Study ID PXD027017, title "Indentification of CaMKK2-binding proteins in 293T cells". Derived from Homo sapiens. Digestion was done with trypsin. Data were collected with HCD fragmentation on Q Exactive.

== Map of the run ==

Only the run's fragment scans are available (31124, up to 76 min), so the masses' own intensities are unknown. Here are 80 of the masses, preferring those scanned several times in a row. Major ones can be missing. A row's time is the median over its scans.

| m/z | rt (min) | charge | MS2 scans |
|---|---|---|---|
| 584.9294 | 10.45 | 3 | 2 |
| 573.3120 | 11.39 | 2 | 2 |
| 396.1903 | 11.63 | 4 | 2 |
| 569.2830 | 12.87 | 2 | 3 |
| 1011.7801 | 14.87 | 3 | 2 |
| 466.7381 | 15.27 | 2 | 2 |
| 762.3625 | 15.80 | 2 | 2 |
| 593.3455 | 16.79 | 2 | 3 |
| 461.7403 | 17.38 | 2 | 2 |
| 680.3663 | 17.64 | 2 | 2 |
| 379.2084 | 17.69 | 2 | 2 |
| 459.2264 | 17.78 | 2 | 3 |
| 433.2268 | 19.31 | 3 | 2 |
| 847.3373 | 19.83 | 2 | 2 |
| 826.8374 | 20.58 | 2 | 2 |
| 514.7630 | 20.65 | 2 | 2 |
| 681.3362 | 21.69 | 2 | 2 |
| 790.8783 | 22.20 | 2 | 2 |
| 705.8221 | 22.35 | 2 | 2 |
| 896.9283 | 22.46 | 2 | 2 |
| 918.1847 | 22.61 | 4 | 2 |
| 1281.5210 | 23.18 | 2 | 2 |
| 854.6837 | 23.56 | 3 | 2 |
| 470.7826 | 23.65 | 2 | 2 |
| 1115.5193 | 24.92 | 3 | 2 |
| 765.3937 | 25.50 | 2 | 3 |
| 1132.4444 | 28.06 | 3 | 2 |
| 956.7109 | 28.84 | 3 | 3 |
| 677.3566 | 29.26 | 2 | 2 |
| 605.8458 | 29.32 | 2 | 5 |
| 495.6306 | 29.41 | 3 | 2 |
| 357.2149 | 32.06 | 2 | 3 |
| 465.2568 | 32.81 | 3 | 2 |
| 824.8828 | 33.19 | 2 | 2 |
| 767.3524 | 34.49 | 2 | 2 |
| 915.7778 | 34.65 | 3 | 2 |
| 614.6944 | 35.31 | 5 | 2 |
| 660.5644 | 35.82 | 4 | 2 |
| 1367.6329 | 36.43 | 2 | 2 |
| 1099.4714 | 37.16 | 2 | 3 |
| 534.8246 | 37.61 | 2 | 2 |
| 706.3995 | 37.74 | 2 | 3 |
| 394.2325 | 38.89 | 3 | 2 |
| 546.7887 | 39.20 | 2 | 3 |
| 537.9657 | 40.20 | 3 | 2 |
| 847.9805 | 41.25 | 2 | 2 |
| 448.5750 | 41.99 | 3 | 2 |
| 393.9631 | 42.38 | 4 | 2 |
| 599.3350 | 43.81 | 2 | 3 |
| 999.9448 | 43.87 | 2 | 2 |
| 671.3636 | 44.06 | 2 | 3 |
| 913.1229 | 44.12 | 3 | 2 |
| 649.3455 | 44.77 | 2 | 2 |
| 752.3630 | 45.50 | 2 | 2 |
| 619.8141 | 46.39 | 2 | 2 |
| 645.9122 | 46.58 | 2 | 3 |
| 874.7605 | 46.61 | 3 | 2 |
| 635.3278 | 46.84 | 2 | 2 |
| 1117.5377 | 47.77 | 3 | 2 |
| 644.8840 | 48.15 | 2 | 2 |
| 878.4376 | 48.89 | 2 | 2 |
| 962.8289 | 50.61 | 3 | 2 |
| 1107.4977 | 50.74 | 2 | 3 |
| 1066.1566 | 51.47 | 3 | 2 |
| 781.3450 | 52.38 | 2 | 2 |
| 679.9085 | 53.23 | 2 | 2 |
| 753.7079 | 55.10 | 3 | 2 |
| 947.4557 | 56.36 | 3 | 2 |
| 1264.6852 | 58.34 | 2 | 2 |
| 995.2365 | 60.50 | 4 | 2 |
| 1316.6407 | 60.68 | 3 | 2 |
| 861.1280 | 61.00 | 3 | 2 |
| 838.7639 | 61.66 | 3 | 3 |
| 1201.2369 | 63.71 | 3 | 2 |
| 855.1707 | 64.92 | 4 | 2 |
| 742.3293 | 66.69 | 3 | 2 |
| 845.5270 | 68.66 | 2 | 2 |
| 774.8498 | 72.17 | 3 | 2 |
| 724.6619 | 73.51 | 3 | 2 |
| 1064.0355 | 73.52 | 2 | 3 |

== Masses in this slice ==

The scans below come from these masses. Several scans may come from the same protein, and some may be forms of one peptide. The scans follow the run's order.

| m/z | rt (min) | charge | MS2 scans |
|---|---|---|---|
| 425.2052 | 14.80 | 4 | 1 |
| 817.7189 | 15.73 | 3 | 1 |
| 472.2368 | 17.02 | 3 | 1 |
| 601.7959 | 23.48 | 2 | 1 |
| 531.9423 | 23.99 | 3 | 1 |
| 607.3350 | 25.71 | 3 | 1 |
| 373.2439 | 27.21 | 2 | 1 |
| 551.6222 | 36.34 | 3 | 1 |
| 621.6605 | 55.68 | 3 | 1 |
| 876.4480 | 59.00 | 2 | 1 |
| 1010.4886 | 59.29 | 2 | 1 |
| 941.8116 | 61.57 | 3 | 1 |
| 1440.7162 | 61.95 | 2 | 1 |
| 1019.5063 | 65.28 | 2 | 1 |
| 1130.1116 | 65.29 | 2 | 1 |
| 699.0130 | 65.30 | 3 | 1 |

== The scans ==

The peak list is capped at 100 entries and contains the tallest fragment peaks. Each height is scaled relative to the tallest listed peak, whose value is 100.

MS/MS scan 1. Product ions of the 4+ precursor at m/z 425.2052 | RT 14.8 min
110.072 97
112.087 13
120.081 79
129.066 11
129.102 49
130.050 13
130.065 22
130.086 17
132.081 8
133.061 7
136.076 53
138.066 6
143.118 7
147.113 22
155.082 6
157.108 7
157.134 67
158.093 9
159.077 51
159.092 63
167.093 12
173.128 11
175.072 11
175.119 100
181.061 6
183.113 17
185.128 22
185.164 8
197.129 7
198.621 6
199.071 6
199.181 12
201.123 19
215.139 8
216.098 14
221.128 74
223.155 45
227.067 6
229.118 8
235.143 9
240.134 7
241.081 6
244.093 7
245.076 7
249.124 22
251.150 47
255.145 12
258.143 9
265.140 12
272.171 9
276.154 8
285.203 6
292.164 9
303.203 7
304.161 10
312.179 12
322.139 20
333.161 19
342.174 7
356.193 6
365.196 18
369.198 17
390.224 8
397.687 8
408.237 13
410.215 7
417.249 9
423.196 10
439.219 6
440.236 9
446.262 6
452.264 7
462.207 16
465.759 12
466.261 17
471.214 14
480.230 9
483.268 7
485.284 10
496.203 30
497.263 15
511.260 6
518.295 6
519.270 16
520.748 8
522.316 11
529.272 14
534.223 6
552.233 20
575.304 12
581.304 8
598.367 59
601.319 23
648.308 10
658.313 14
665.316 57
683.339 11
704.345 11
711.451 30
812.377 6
Marked peaks:
y1 +R	175.119
y2 +H[Carbamidomethyl]	369.198
y3 +Q	497.263
y4 +W	683.339
y4^2	342.174
y5 +E	812.377
y6^2 +E	471.214
y7^2 +V	520.748
b2 +RK	285.203
b4 +ED	529.272
b4^2	265.140
b5 +E	658.313
b10^2	665.316
y1-18	157.108
y1-17	158.093
y3-17	480.230
y5-18^2	397.687
y6-18^2	462.207
b3-18^2	198.621
b4-18	511.260
immonium H	110.072
immonium R-17	112.087
immonium W	159.092
Peptide: RKEDEVEEWQH[Carbamidomethyl]R [0.90]

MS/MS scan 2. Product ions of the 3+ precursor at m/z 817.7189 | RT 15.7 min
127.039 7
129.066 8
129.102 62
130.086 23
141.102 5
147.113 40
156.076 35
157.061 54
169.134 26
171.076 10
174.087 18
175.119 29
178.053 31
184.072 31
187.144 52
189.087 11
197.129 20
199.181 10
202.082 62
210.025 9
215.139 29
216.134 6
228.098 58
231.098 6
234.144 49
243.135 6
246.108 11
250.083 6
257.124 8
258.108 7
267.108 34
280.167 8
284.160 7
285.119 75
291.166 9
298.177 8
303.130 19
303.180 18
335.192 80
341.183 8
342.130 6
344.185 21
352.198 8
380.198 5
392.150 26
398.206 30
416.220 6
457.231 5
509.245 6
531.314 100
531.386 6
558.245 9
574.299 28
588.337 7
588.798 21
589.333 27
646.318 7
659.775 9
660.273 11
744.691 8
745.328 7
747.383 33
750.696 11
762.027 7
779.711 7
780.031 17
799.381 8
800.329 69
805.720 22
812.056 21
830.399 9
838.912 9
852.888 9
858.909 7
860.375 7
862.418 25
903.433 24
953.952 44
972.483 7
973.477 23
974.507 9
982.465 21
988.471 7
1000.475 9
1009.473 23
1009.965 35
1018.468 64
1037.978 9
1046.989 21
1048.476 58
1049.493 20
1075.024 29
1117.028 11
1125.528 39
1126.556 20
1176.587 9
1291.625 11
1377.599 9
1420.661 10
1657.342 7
Marked peaks:
y1 +K	147.113
y2 +S	234.144
y3 +T	335.192
y5 +PV	531.314
y7 +SE	747.383
y8 +D	862.418
y10 +GE	1048.476
y11 +K	1176.587
y11^2	588.798
y12 +D	1291.625
y13 +E	1420.661
y15^2 +QK	838.912
y16^2 +E	903.433
y17^2 +T	953.952
y18^2 +E	1018.468
y19^2 +I	1075.024
y20^2 +T	1125.528
y20^3	750.696
b2 +[Carbamidomethyl]-GS	202.082
b3 +T	303.130
b4 +I	416.220
b15^2	852.888
y1-18	129.102
y1-17	130.086
y2-18	216.134
y15-17^2	830.399
y18-18^2	1009.473
y18-17^2	1009.965
y20-17^2	1117.028
b2-18	184.072
b3-18	285.119
b4-18	398.206
a2	174.087
parent-17^3	812.056
int. PV-28	169.134
int. ST-18	171.076
int. TI-28	187.144
int. ST	189.087
int. PV	197.129
int. TI	215.139
int. ET	231.098
int. IE	243.135
int. EQ	258.108
int. PVT-18	280.167
int. PVT	298.177
int. TIE	344.185
Peptide: [Carbamidomethyl]-GSTIETEQKEDKGEDSEPVTSK [0.70]

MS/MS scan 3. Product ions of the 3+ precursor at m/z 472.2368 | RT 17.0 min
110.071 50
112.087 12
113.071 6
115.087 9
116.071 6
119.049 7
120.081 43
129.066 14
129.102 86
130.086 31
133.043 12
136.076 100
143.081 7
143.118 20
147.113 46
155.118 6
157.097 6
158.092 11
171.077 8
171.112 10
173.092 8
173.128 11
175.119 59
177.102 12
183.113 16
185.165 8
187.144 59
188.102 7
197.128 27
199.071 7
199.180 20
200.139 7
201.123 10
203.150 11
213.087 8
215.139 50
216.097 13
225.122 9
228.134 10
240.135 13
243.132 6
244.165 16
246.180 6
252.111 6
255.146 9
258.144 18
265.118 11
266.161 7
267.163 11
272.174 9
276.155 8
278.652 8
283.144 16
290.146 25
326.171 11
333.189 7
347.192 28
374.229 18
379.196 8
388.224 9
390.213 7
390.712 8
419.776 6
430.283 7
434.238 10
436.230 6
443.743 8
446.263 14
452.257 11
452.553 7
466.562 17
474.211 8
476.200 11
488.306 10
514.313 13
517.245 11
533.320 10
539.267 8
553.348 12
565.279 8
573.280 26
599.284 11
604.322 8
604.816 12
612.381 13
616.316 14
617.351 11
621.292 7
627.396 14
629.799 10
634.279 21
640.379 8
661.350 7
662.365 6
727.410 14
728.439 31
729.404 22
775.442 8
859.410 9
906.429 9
Marked peaks:
y1 +R	175.119
y3 +FN	436.230
y6 +PYY	859.410
y8^2 +NR	565.279
y9^2 +E	629.799
b4^2	278.652
y1-17	158.092
y9-17^2	621.292
b4-17	539.267
parent-17^3	466.562
immonium R-17	112.087
immonium F	120.081
immonium Y	136.076
Peptide: RENRPYYFNR [0.99]

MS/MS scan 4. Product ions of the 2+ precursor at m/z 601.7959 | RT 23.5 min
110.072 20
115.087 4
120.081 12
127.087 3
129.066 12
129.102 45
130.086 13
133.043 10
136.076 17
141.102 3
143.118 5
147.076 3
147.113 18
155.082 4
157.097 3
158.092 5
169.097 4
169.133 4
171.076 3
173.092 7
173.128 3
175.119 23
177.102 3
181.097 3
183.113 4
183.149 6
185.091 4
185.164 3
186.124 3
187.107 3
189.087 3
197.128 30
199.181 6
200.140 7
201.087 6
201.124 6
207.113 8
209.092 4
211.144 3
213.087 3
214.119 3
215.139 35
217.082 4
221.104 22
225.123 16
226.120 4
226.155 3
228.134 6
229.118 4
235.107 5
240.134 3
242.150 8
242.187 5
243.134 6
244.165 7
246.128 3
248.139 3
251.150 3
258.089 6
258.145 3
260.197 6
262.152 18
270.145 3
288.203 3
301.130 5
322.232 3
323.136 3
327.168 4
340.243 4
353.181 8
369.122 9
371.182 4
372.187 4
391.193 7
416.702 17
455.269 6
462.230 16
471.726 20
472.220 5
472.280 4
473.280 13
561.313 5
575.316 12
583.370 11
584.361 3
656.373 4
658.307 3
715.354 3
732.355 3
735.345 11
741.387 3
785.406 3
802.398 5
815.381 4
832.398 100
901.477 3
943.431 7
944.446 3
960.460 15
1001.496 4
Marked peaks:
y1 +R	175.119
y2 +S	262.152
y3 +E	391.193
y4 +A	462.230
y5 +L	575.316
y6 +C[Carbamidomethyl]	735.345
y7 +P	832.398
y7^2	416.702
y8 +Q	960.460
b2 +EI	243.134
y1-17	158.092
y8-17	943.431
y8-18^2	471.726
y8-17^2	472.220
b2-18	225.123
b3-18	353.181
a2	215.139
immonium C(cam)	133.043
Peptide: EIQPC[Carbamidomethyl]LAESR [0.99]

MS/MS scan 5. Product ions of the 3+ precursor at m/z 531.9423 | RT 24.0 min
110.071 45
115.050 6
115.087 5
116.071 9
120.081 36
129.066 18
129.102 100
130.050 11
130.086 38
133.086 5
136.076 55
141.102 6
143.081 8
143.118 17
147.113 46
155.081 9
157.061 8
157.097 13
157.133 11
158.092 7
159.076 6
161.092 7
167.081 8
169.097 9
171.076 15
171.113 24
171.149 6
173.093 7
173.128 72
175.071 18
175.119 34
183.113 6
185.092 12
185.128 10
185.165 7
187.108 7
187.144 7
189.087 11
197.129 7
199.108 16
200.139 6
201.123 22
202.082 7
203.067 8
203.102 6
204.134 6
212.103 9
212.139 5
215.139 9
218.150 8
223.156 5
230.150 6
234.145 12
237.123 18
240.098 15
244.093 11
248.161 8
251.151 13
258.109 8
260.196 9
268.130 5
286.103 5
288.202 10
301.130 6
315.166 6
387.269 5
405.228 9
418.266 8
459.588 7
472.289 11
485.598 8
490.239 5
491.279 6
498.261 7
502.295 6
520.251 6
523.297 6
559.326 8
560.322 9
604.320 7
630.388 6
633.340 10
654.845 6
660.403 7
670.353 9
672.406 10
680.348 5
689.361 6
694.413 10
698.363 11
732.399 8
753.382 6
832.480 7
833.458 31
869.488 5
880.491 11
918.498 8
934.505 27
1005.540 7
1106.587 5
Marked peaks:
y1 +K	147.113
y2 +L	260.196
y4 +GT	418.266
y6 +YL	694.413
y8 +SH	918.498
y9 +S	1005.540
y10 +T	1106.587
y11^2 +T	604.320
y12^2 +T	654.845
y13^2 +S	698.363
y14^3 +P	498.261
b2 +TP	199.108
y1-18	129.102
y1-17	130.086
y4-17^2	201.123
y13-18^2	689.361
b3-18	268.130
a2	171.113
immonium H	110.071
immonium Y	136.076
Peptide: TPSTTTSSHYLGTLK [0.99]

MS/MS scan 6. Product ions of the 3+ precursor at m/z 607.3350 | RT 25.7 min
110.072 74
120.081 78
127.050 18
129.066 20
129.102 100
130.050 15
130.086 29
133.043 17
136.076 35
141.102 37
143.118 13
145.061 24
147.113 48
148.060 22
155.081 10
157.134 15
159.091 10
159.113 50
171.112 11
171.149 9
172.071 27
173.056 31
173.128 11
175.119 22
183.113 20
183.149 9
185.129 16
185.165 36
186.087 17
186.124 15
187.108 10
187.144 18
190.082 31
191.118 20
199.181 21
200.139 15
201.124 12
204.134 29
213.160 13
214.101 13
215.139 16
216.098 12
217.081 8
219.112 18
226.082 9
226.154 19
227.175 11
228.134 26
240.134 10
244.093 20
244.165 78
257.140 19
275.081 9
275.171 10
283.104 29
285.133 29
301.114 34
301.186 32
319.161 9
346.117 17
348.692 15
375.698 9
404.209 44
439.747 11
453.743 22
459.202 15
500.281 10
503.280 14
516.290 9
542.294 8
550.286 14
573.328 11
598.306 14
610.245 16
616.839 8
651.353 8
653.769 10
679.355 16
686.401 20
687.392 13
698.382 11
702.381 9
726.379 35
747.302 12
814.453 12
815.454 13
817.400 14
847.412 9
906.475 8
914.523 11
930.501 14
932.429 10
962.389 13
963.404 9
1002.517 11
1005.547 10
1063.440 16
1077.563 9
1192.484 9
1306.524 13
Marked peaks:
y1 +K	147.113
y2 +P	244.165
b1 +[Carbamidomethyl]-K	186.124
b4 +IQD	542.294
b5 +H	679.355
b6^2 +Q	404.209
b7 +V	906.475
b7^2	453.743
b8 +V	1005.547
b8^2	503.280
b10^2 +IN	616.839
y1-18	129.102
y1-17	130.086
y2-18	226.154
b2-18^2	141.102
a5	651.353
int. NC[Carbamidomethyl]A	346.117
int. INC[Carbamidomethyl]A	459.202
immonium H	110.072
immonium C(cam)	133.043
Peptide: [Carbamidomethyl]-KIQDHQVVINC[Carbamidomethyl]AIPK [0.50] or K[Carbamidomethyl]IQDHQVVINC[Carbamidomethyl]AIPK [0.20] or KIQD[Carbamidomethyl]HQVVINC[Carbamidomethyl]AIPK [0.05]

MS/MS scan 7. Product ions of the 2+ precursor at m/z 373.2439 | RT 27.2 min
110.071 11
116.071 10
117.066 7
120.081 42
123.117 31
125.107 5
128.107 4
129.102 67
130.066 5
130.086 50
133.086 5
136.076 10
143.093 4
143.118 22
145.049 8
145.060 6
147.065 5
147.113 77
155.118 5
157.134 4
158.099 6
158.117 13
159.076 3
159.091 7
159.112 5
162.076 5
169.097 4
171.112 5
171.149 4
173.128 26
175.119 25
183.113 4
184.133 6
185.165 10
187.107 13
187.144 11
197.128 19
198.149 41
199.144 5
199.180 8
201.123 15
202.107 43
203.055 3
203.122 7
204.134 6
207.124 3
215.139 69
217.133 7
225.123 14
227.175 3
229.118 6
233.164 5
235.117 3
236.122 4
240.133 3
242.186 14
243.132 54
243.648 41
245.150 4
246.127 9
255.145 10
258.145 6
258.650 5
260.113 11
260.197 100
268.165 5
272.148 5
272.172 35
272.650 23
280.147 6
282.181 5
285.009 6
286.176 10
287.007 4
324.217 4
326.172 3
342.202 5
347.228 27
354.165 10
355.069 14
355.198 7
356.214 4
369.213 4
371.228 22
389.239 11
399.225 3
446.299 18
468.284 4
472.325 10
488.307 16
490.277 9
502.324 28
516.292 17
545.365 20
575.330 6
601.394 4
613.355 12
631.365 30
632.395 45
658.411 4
Marked peaks:
y1 +K	147.113
y2 +L	260.197
y3 +S	347.228
y4 +V	446.299
y5 +V	545.365
y6 +S	632.395
b2 +LS	201.123
y1-18	129.102
y1-17	130.086
y2-18	242.186
y4-17^2	215.139
b2-18	183.113
b3-18	282.181
b5-18	468.284
a2	173.128
int. SVV-18	268.165
int. SVV	286.176
Peptide: LSVVSLK [0.99]

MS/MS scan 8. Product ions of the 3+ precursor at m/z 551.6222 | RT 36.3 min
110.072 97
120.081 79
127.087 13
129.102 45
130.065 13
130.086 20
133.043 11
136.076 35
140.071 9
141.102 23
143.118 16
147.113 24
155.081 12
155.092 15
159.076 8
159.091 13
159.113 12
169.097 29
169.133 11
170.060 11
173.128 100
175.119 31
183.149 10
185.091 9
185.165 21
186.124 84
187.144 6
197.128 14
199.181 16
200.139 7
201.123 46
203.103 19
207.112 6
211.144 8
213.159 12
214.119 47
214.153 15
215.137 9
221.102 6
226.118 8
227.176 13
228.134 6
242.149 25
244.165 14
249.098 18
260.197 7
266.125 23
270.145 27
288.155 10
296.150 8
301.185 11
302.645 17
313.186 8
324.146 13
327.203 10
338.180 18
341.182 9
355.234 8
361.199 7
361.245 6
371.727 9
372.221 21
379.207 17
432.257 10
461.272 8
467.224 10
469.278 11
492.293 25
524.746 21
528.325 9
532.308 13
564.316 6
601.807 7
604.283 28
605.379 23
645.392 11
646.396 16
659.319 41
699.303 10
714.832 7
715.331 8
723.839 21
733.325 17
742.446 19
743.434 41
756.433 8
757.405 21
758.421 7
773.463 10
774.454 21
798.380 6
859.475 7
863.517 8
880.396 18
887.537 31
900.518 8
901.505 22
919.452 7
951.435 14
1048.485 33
Marked peaks:
y1 +R	175.119
y2 +Y	338.180
y3 +E	467.224
y4 +H	604.283
y4^2	302.645
y5 +E	733.325
y6 +F	880.396
y7 +A	951.435
y8 +P	1048.485
y8^2	524.746
b2 +HQ	266.125
b3 +L	379.207
b4 +I	492.293
b5 +L	605.379
b7 +PA	773.463
b2-17	249.098
b3-18	361.199
b7-17	756.433
int. QLI	355.234
immonium H	110.072
immonium F	120.081
immonium Y	136.076
Peptide: HQLILPAFEHEYR [0.99]

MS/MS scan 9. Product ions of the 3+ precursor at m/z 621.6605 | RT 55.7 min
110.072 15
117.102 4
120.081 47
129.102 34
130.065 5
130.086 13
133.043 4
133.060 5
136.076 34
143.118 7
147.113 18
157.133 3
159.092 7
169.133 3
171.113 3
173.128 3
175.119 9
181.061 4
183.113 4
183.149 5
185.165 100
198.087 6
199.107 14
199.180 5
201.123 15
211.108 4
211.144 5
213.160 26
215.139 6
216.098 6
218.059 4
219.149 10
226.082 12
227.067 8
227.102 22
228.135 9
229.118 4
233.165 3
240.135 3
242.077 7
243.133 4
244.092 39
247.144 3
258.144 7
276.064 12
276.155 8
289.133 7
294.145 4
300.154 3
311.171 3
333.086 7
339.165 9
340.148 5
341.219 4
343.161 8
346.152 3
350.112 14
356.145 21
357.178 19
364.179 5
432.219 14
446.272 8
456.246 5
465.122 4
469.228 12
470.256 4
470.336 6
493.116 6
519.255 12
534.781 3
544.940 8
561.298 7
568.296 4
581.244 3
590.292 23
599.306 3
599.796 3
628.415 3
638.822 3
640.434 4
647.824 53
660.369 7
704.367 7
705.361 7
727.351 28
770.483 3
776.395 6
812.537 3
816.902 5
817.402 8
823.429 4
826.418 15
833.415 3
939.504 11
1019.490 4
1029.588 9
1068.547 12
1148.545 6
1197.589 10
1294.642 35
Marked peaks:
y1 +K	147.113
y2 +E	276.155
y4 +GW	519.255
y5 +A	590.292
y6 +H	727.351
y6^2	364.179
y7 +V	826.418
y8 +L	939.504
y8^2	470.256
y9 +E	1068.547
y9^2	534.781
y10 +E	1197.589
y11 +P	1294.642
y11^2	647.824
y12^2 +L	704.367
b2 +LV	213.160
b3 +Q	341.219
b4 +D	456.246
y1-18	129.102
y1-17	130.086
y2-18	258.144
y11-18^2	638.822
y14-18^2	816.902
y14-17^2	817.402
a2	185.165
int. LP-28	183.149
int. PE-28	199.107
int. DL-28	201.123
int. LP	211.144
int. EL-28	215.139
int. QD-28	216.098
int. PE	227.102
int. VQ	228.135
int. DL	229.118
int. EL	243.133
int. QD	244.092
int. VQD	343.161
int. PEE	356.145
int. QDL	357.178
int. LPEE	469.228
int. PEELV	568.296
immonium H	110.072
immonium W	159.092
Peptide: LVQDLPEELVHAGWEK [0.99]

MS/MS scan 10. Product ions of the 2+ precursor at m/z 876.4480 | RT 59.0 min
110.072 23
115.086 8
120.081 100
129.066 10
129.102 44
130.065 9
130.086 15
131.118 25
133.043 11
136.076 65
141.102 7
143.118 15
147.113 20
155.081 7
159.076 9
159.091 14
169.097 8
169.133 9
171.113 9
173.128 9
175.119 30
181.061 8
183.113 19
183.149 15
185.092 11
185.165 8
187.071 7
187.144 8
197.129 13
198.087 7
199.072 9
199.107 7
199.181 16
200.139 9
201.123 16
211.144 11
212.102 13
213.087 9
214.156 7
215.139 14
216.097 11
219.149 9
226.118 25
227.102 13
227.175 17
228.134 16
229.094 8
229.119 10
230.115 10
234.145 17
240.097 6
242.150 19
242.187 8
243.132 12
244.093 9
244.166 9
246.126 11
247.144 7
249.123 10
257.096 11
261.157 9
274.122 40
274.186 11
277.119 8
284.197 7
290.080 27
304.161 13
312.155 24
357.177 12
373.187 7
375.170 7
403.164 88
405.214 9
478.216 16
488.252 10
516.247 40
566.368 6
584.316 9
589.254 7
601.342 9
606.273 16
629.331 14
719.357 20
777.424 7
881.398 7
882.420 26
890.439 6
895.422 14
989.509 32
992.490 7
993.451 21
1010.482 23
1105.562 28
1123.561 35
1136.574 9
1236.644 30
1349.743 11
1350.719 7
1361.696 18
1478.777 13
Marked peaks:
y1 +K	147.113
y2 +S	234.145
y4 +DE	478.216
y5 +Q	606.273
y6 +L	719.357
y7 +Y	882.420
y8 +Q	1010.482
y9 +L	1123.561
y10 +L	1236.644
y11 +I	1349.743
y12 +E	1478.777
b2 +IC[Carbamidomethyl]	274.122
b3 +E	403.164
b4 +I	516.247
b5 +L	629.331
y1-18	129.102
y1-17	130.086
y5-17	589.254
y8-17	993.451
y9-18	1105.562
a2	246.126
a3	375.170
a4	488.252
a5	601.342
int. LQD	357.177
int. LQY	405.214
immonium C(cam)	133.043
immonium Y	136.076
Peptide: IC[Carbamidomethyl]EILLQYLQDESK [0.99]

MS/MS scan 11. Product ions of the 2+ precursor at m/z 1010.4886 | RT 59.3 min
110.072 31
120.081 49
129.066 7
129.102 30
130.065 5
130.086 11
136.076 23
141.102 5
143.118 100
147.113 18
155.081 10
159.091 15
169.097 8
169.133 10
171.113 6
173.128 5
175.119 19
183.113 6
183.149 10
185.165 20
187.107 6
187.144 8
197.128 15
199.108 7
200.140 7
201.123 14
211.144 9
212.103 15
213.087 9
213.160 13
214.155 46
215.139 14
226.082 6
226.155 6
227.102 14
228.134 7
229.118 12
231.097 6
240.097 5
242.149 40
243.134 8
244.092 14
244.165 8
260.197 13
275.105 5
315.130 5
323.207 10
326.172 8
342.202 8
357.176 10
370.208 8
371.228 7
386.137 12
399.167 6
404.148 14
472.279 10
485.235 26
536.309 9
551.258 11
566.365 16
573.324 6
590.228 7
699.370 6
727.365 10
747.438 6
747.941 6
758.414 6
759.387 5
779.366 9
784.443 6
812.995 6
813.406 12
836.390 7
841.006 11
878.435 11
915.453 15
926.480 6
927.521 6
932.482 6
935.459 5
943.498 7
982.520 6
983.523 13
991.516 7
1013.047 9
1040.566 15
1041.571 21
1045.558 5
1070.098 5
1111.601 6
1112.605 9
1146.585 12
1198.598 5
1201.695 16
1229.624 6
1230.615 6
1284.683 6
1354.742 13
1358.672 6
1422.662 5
Marked peaks:
y1 +K	147.113
y2 +I	260.197
y4 +FE	536.309
y5 +Y	699.370
y6 +N	813.406
y8 +GI	983.523
y9 +Y	1146.585
y11 +EM[Oxidation]	1422.662
b1 +[Carbamidomethyl]-I	171.113
b2 +A	242.149
b3 +Q	370.208
b4 +D	485.235
b6 +LE	727.365
y1-18	129.102
y1-17	130.086
y3-18	371.228
y10-64	1229.624
a1	143.118
a2	214.155
int. AQD	315.130
int. QDL	357.176
immonium F	120.081
immonium Y	136.076
Peptide: [Carbamidomethyl]-IAQDLEM[Oxidation]YGINYFEIK [0.90]

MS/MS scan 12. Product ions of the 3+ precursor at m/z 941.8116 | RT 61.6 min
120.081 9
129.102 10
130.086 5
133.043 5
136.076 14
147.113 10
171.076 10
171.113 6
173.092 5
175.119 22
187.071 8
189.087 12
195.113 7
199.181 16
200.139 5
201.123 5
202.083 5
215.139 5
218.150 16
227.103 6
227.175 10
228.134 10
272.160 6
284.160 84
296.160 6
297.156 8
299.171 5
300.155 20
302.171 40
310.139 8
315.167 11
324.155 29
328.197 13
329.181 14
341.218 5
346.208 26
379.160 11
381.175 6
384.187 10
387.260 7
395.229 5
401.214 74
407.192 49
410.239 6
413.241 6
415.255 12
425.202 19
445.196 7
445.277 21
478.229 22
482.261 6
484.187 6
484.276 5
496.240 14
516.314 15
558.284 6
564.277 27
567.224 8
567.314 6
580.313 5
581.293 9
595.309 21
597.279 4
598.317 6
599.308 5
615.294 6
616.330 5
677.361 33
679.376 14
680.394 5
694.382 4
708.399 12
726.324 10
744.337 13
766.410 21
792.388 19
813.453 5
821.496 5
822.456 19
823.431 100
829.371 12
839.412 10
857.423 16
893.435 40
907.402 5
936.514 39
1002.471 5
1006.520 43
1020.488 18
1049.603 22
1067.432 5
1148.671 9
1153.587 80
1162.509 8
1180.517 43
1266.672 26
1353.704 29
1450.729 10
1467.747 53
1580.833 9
Marked peaks:
y1 +K	147.113
y2 +A	218.150
y3 +Q	346.208
y4 +V	445.277
y5 +A	516.314
y6 +Y	679.376
y7 +S	766.410
y8 +G	823.431
y9 +L	936.514
y10 +L	1049.603
y11 +V	1148.671
y16^2	822.456
b2 +EG	187.071
b3 +I	300.155
b4 +L	413.241
b6 +SD	615.294
b7 +E	744.337
b8 +I	857.423
b9 +Y	1020.488
b10 +C[Carbamidomethyl]	1180.517
y1-18	129.102
y1-17	130.086
y2-18	200.139
y2-17	201.123
y3-18	328.197
y3-17	329.181
y16-18^2	813.453
b4-18	395.229
b5-18	482.261
b7-18	726.324
b8-18	839.412
b9-18	1002.471
b10-18	1162.509
a3	272.160
int. AVQ	299.171
int. PPE	324.155
int. GSYA	379.160
int. PPET	425.202
int. LSDE	445.196
int. C[Carbamidomethyl]PPE	484.187
int. PPETA	496.240
int. PPETAV	595.309
immonium C(cam)	133.043
immonium Y	136.076
Peptide: EGILSDEIYC[Carbamidomethyl]PPETAVLLGSYAVQAK [0.99]

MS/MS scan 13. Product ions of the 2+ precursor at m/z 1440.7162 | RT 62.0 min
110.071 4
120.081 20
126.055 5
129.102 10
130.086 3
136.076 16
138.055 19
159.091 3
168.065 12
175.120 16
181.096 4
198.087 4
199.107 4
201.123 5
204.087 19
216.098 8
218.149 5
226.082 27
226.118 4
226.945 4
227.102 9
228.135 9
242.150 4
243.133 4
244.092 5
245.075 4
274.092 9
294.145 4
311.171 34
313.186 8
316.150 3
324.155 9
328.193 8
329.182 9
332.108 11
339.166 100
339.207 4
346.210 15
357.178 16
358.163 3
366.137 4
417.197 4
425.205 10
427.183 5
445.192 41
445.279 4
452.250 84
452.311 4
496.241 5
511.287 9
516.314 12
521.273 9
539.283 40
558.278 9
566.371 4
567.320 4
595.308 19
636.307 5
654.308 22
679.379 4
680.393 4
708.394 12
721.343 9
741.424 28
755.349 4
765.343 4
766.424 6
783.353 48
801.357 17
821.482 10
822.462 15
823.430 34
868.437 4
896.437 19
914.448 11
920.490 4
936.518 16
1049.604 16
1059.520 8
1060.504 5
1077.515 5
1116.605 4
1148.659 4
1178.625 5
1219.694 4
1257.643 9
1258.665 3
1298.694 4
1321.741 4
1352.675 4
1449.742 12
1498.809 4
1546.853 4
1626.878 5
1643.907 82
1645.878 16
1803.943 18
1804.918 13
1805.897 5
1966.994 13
Relative to scan 12, the neutral mass is about 57.00 Da heavier. Recurring here: that scan's y5, y6, y7, y8, y9, y10, y11 and y16^2. Shifted by that mass: that scan's b7 to 801.357, b8 to 914.448, b9 to 1077.515.
Marked peaks:
y2 +AK	218.149
y3 +Q	346.210
y4 +V	445.279
y5 +A	516.314
y6 +Y	679.379
y7 +S	766.424
y8 +G	823.430
y9 +L	936.518
y10 +L	1049.604
y11 +V	1148.659
y12 +A	1219.694
y15 +PET	1546.853
y16 +P	1643.907
y16^2	822.462
y17 +C[Carbamidomethyl]	1803.943
y18 +Y	1966.994
b2 +[Carbamidomethyl]-EG	244.092
b3 +I	357.178
b7	801.357
b8 +I	914.448
b9 +Y	1077.515
y1-18	129.102
y1-17	130.086
y2-17	201.123
y16-17	1626.878
b2-18	226.082
b3-18	339.166
b4-18	452.250
b5-18	539.283
b6-18	654.308
b7-18	783.353
b8-18	896.437
b9-18	1059.520
a2	216.098
a3	329.182
int. PE-28	199.107
int. PE	227.102
int. VQ	228.135
int. EI	243.133
int. LSD	316.150
int. PPE	324.155
int. SDE	332.108
int. DEI	358.163
int. PPET	425.205
int. LSDE	445.192
int. PPETA	496.241
int. PPETAV	595.308
immonium Y	136.076
Peptide: [Carbamidomethyl]-EGILSDEIYC[Carbamidomethyl]PPETAVLLGSYAVQAK [0.55] or E[Carbamidomethyl]GILSDEIYC[Carbamidomethyl]PPETAVLLGSYAVQAK [0.20]

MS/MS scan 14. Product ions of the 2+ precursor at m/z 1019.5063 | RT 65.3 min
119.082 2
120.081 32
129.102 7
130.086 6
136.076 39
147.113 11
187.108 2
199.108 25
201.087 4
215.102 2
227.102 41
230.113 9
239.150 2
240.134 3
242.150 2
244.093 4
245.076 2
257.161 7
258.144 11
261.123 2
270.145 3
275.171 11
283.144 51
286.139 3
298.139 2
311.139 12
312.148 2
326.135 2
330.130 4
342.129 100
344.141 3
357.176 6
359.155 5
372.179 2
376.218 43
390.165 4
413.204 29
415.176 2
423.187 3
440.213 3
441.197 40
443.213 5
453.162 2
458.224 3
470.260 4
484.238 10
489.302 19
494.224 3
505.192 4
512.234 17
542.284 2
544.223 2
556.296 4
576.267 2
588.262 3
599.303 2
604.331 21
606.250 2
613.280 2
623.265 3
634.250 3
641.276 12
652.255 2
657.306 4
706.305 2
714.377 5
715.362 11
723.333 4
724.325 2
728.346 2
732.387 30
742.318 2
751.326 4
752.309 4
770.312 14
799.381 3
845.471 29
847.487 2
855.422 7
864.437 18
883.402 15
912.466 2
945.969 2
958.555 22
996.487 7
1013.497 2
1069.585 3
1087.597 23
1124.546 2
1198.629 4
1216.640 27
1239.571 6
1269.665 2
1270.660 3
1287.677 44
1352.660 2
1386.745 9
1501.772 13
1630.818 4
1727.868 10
Marked peaks:
y1 +K	147.113
y2 +Q	275.171
y3 +T	376.218
y4 +I	489.302
y5 +D	604.331
y6 +Q	732.387
y7 +I	845.471
y8 +L	958.555
y9 +E	1087.597
y10 +E	1216.640
y11 +A	1287.677
y12 +V	1386.745
y13 +D	1501.772
y14 +E	1630.818
y15 +P	1727.868
y15^2	864.437
y16^2 +Y	945.969
b2 +FY	311.139
b5 +PED	652.255
b6 +V	751.326
y1-18	129.102
y1-17	130.086
y2-18	257.161
y2-17	258.144
y6-18	714.377
y6-17	715.362
y9-18	1069.585
y10-18	1198.629
y11-18	1269.665
y11-17	1270.660
b5-18	634.250
a2	283.144
a6	723.333
int. DV-28	187.108
int. PE-28	199.108
int. AE	201.087
int. DV	215.102
int. PE	227.102
int. TQ	230.113
int. IQ	242.150
int. QD	244.093
int. ED	245.076
int. YP	261.123
int. DVA	286.139
int. AEE	330.130
int. PED	342.129
int. IQD	357.176
int. YPE	390.165
int. PEDV	441.197
int. AEEL	443.213
int. QDIT	458.224
int. LIQD	470.260
int. YPED	505.192
int. PEDVA	512.234
int. PEDVAE	641.276
immonium F	120.081
immonium Y	136.076
Peptide: FYPEDVAEELIQDITQK [0.99]

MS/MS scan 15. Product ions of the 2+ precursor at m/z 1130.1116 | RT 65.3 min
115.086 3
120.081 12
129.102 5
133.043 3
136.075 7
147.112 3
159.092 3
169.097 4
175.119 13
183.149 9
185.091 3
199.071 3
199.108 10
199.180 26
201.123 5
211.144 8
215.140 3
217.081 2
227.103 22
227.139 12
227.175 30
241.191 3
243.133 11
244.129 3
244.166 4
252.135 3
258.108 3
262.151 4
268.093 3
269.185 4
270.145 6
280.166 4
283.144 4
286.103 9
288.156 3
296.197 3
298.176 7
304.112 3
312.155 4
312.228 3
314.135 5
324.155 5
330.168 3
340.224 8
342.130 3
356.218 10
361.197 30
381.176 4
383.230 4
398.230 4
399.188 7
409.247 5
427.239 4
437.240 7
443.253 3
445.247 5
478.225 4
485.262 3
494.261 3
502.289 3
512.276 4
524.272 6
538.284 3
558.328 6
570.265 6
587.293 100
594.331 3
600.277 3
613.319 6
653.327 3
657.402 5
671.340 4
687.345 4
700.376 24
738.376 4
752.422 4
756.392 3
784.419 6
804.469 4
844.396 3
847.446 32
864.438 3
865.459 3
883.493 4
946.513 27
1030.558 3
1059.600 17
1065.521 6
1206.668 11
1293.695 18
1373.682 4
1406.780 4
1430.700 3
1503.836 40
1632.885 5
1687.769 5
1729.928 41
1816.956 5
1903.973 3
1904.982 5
Marked peaks:
y1 +R	175.119
y2 +W	361.197
y4 +PE	587.293
y5 +I	700.376
y6 +F	847.446
y7 +V	946.513
y8 +I	1059.600
y9 +F	1206.668
y10 +S	1293.695
y11 +L	1406.780
y12 +P	1503.836
y12^2	752.422
y13 +E	1632.885
y14 +P	1729.928
y14^2	865.459
y15 +S	1816.956
y16 +S	1903.973
b2 +LL	227.175
b3 +E	356.218
b4 +S	443.253
y4-17	570.265
b5-18	512.276
a2	199.180
int. PL-28	183.149
int. SP	185.091
int. ES-18	199.071
int. PE-28	199.108
int. LS	201.123
int. PL	211.144
int. LE-28	215.140
int. ES	217.081
int. PE	227.103
int. LE	243.133
int. PLS-18	280.166
int. ESS-18	286.103
int. PLS	298.176
int. ESS	304.112
int. LES-18	312.155
int. SPE	314.135
int. PEP	324.155
int. LES	330.168
int. PEPL	437.240
int. PLSF	445.247
int. PEPLS	524.272
int. PLSFI	558.328
int. PEPLSF	671.340
immonium F	120.081
immonium W	159.092
y16 13C	1904.982
Peptide: LLESSPEPLSFIVFIPEWR [0.99]

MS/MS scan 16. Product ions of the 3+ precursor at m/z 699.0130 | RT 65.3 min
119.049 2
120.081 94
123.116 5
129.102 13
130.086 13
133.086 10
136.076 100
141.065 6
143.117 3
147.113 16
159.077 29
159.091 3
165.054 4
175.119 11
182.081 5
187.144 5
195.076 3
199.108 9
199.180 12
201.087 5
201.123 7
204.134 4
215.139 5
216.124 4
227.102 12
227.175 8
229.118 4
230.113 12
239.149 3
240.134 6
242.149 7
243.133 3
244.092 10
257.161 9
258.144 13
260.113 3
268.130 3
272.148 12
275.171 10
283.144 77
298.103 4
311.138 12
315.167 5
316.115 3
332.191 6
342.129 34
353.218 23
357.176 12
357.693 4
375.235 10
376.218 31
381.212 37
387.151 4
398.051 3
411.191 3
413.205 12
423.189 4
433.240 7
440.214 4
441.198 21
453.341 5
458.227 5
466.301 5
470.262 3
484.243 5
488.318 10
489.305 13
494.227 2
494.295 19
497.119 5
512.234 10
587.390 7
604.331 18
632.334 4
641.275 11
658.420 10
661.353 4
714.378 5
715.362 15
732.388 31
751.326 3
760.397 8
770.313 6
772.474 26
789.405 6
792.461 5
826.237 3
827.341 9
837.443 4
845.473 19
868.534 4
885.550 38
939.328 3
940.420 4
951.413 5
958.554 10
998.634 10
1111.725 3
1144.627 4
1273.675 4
Against scan 14, the neutral mass is about 57.02 Da heavier. The peaks in common include that scan's y1, y2, y3, y4, y5, y6, y7 and y8. Moved by the same mass: that scan's y9 to 1144.627, y10 to 1273.675.
Marked peaks:
y1 +K	147.113
y2 +Q	275.171
y3 +T	376.218
y4 +I	489.305
y5 +D	604.331
y6 +Q	732.388
y7 +I	845.473
y8 +L	958.554
y9 +E[Carbamidomethyl]	1144.627
y10 +E	1273.675
b2 +FY	311.138
b6	751.326
b8 +AE	951.413
y1-18	129.102
y1-17	130.086
y2-18	257.161
y2-17	258.144
y6-18	714.378
y6-17	715.362
y6-18^2	357.693
a2	283.144
int. IT-28	187.144
int. PE-28	199.108
int. LI-28	199.180
int. AE	201.087
int. DI-28	201.123
int. IT	215.139
int. PE	227.102
int. LI	227.175
int. DI	229.118
int. TQ	230.113
int. IQ	242.149
int. QD	244.092
int. EE[Carbamidomethyl]-18	298.103
int. EE[Carbamidomethyl]	316.115
int. PED	342.129
int. IQD	357.176
int. AEE[Carbamidomethyl]	387.151
int. PEDV	441.198
int. QDIT	458.227
int. LIQD	470.262
int. PEDVA	512.234
int. PEDVAE	641.275
immonium F	120.081
immonium Y	136.076
Peptide: FYPEDVAEE[Carbamidomethyl]LIQDITQK [0.85]

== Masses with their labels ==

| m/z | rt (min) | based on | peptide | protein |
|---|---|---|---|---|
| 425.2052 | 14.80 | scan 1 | RKEDEVEEWQH[Carbamidomethyl]R | EZR |
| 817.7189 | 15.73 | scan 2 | [Carbamidomethyl]-GSTIETEQKEDKGEDSEPVTSK (uncertain) | ENAH, if the peptide is right |
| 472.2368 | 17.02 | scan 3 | RENRPYYFNR | PCIF1 |
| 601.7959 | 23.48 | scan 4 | EIQPC[Carbamidomethyl]LAESR | RNF40 |
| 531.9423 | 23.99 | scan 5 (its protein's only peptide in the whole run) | TPSTTTSSHYLGTLK | MAP9 (rests on one peptide) |
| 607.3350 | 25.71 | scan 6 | [Carbamidomethyl]-KIQDHQVVINC[Carbamidomethyl]AIPK (only a guess) | ENAH, if the peptide is right |
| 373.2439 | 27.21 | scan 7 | LSVVSLK | NUF2 |
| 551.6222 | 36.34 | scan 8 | HQLILPAFEHEYR | PCIF1 |
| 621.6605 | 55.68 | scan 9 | LVQDLPEELVHAGWEK | PCIF1 |
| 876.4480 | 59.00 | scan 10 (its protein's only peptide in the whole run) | IC[Carbamidomethyl]EILLQYLQDESK | SENP2 (rests on one peptide) |
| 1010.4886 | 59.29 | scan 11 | [Carbamidomethyl]-IAQDLEM[Oxidation]YGINYFEIK | EZR |
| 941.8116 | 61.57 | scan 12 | EGILSDEIYC[Carbamidomethyl]PPETAVLLGSYAVQAK | EZR |
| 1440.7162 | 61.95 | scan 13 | [Carbamidomethyl]-EGILSDEIYC[Carbamidomethyl]PPETAVLLGSYAVQAK (uncertain) | EZR, if the peptide is right |
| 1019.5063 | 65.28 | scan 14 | FYPEDVAEELIQDITQK | EZR |
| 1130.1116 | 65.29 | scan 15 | LLESSPEPLSFIVFIPEWR | PCIF1 |
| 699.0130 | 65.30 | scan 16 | FYPEDVAEE[Carbamidomethyl]LIQDITQK | EZR |

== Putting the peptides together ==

- Scans 1, 11, 12, 14 and 16: 4 peptides of Ezrin (EZR, P15311). These scans cover residues 84-100, 108-133, 194-209 and 437-448 of its 586 residues. Scan 13 may belong here too.
- Scans 3, 8, 9 and 15: 4 peptides of mRNA (2'-O-methyladenosine-N(6)-)-methyltransferase (PCIF1, Q9H4Z3). These scans cover residues 36-51, 56-65, 571-589 and 607-619 of its 704 residues.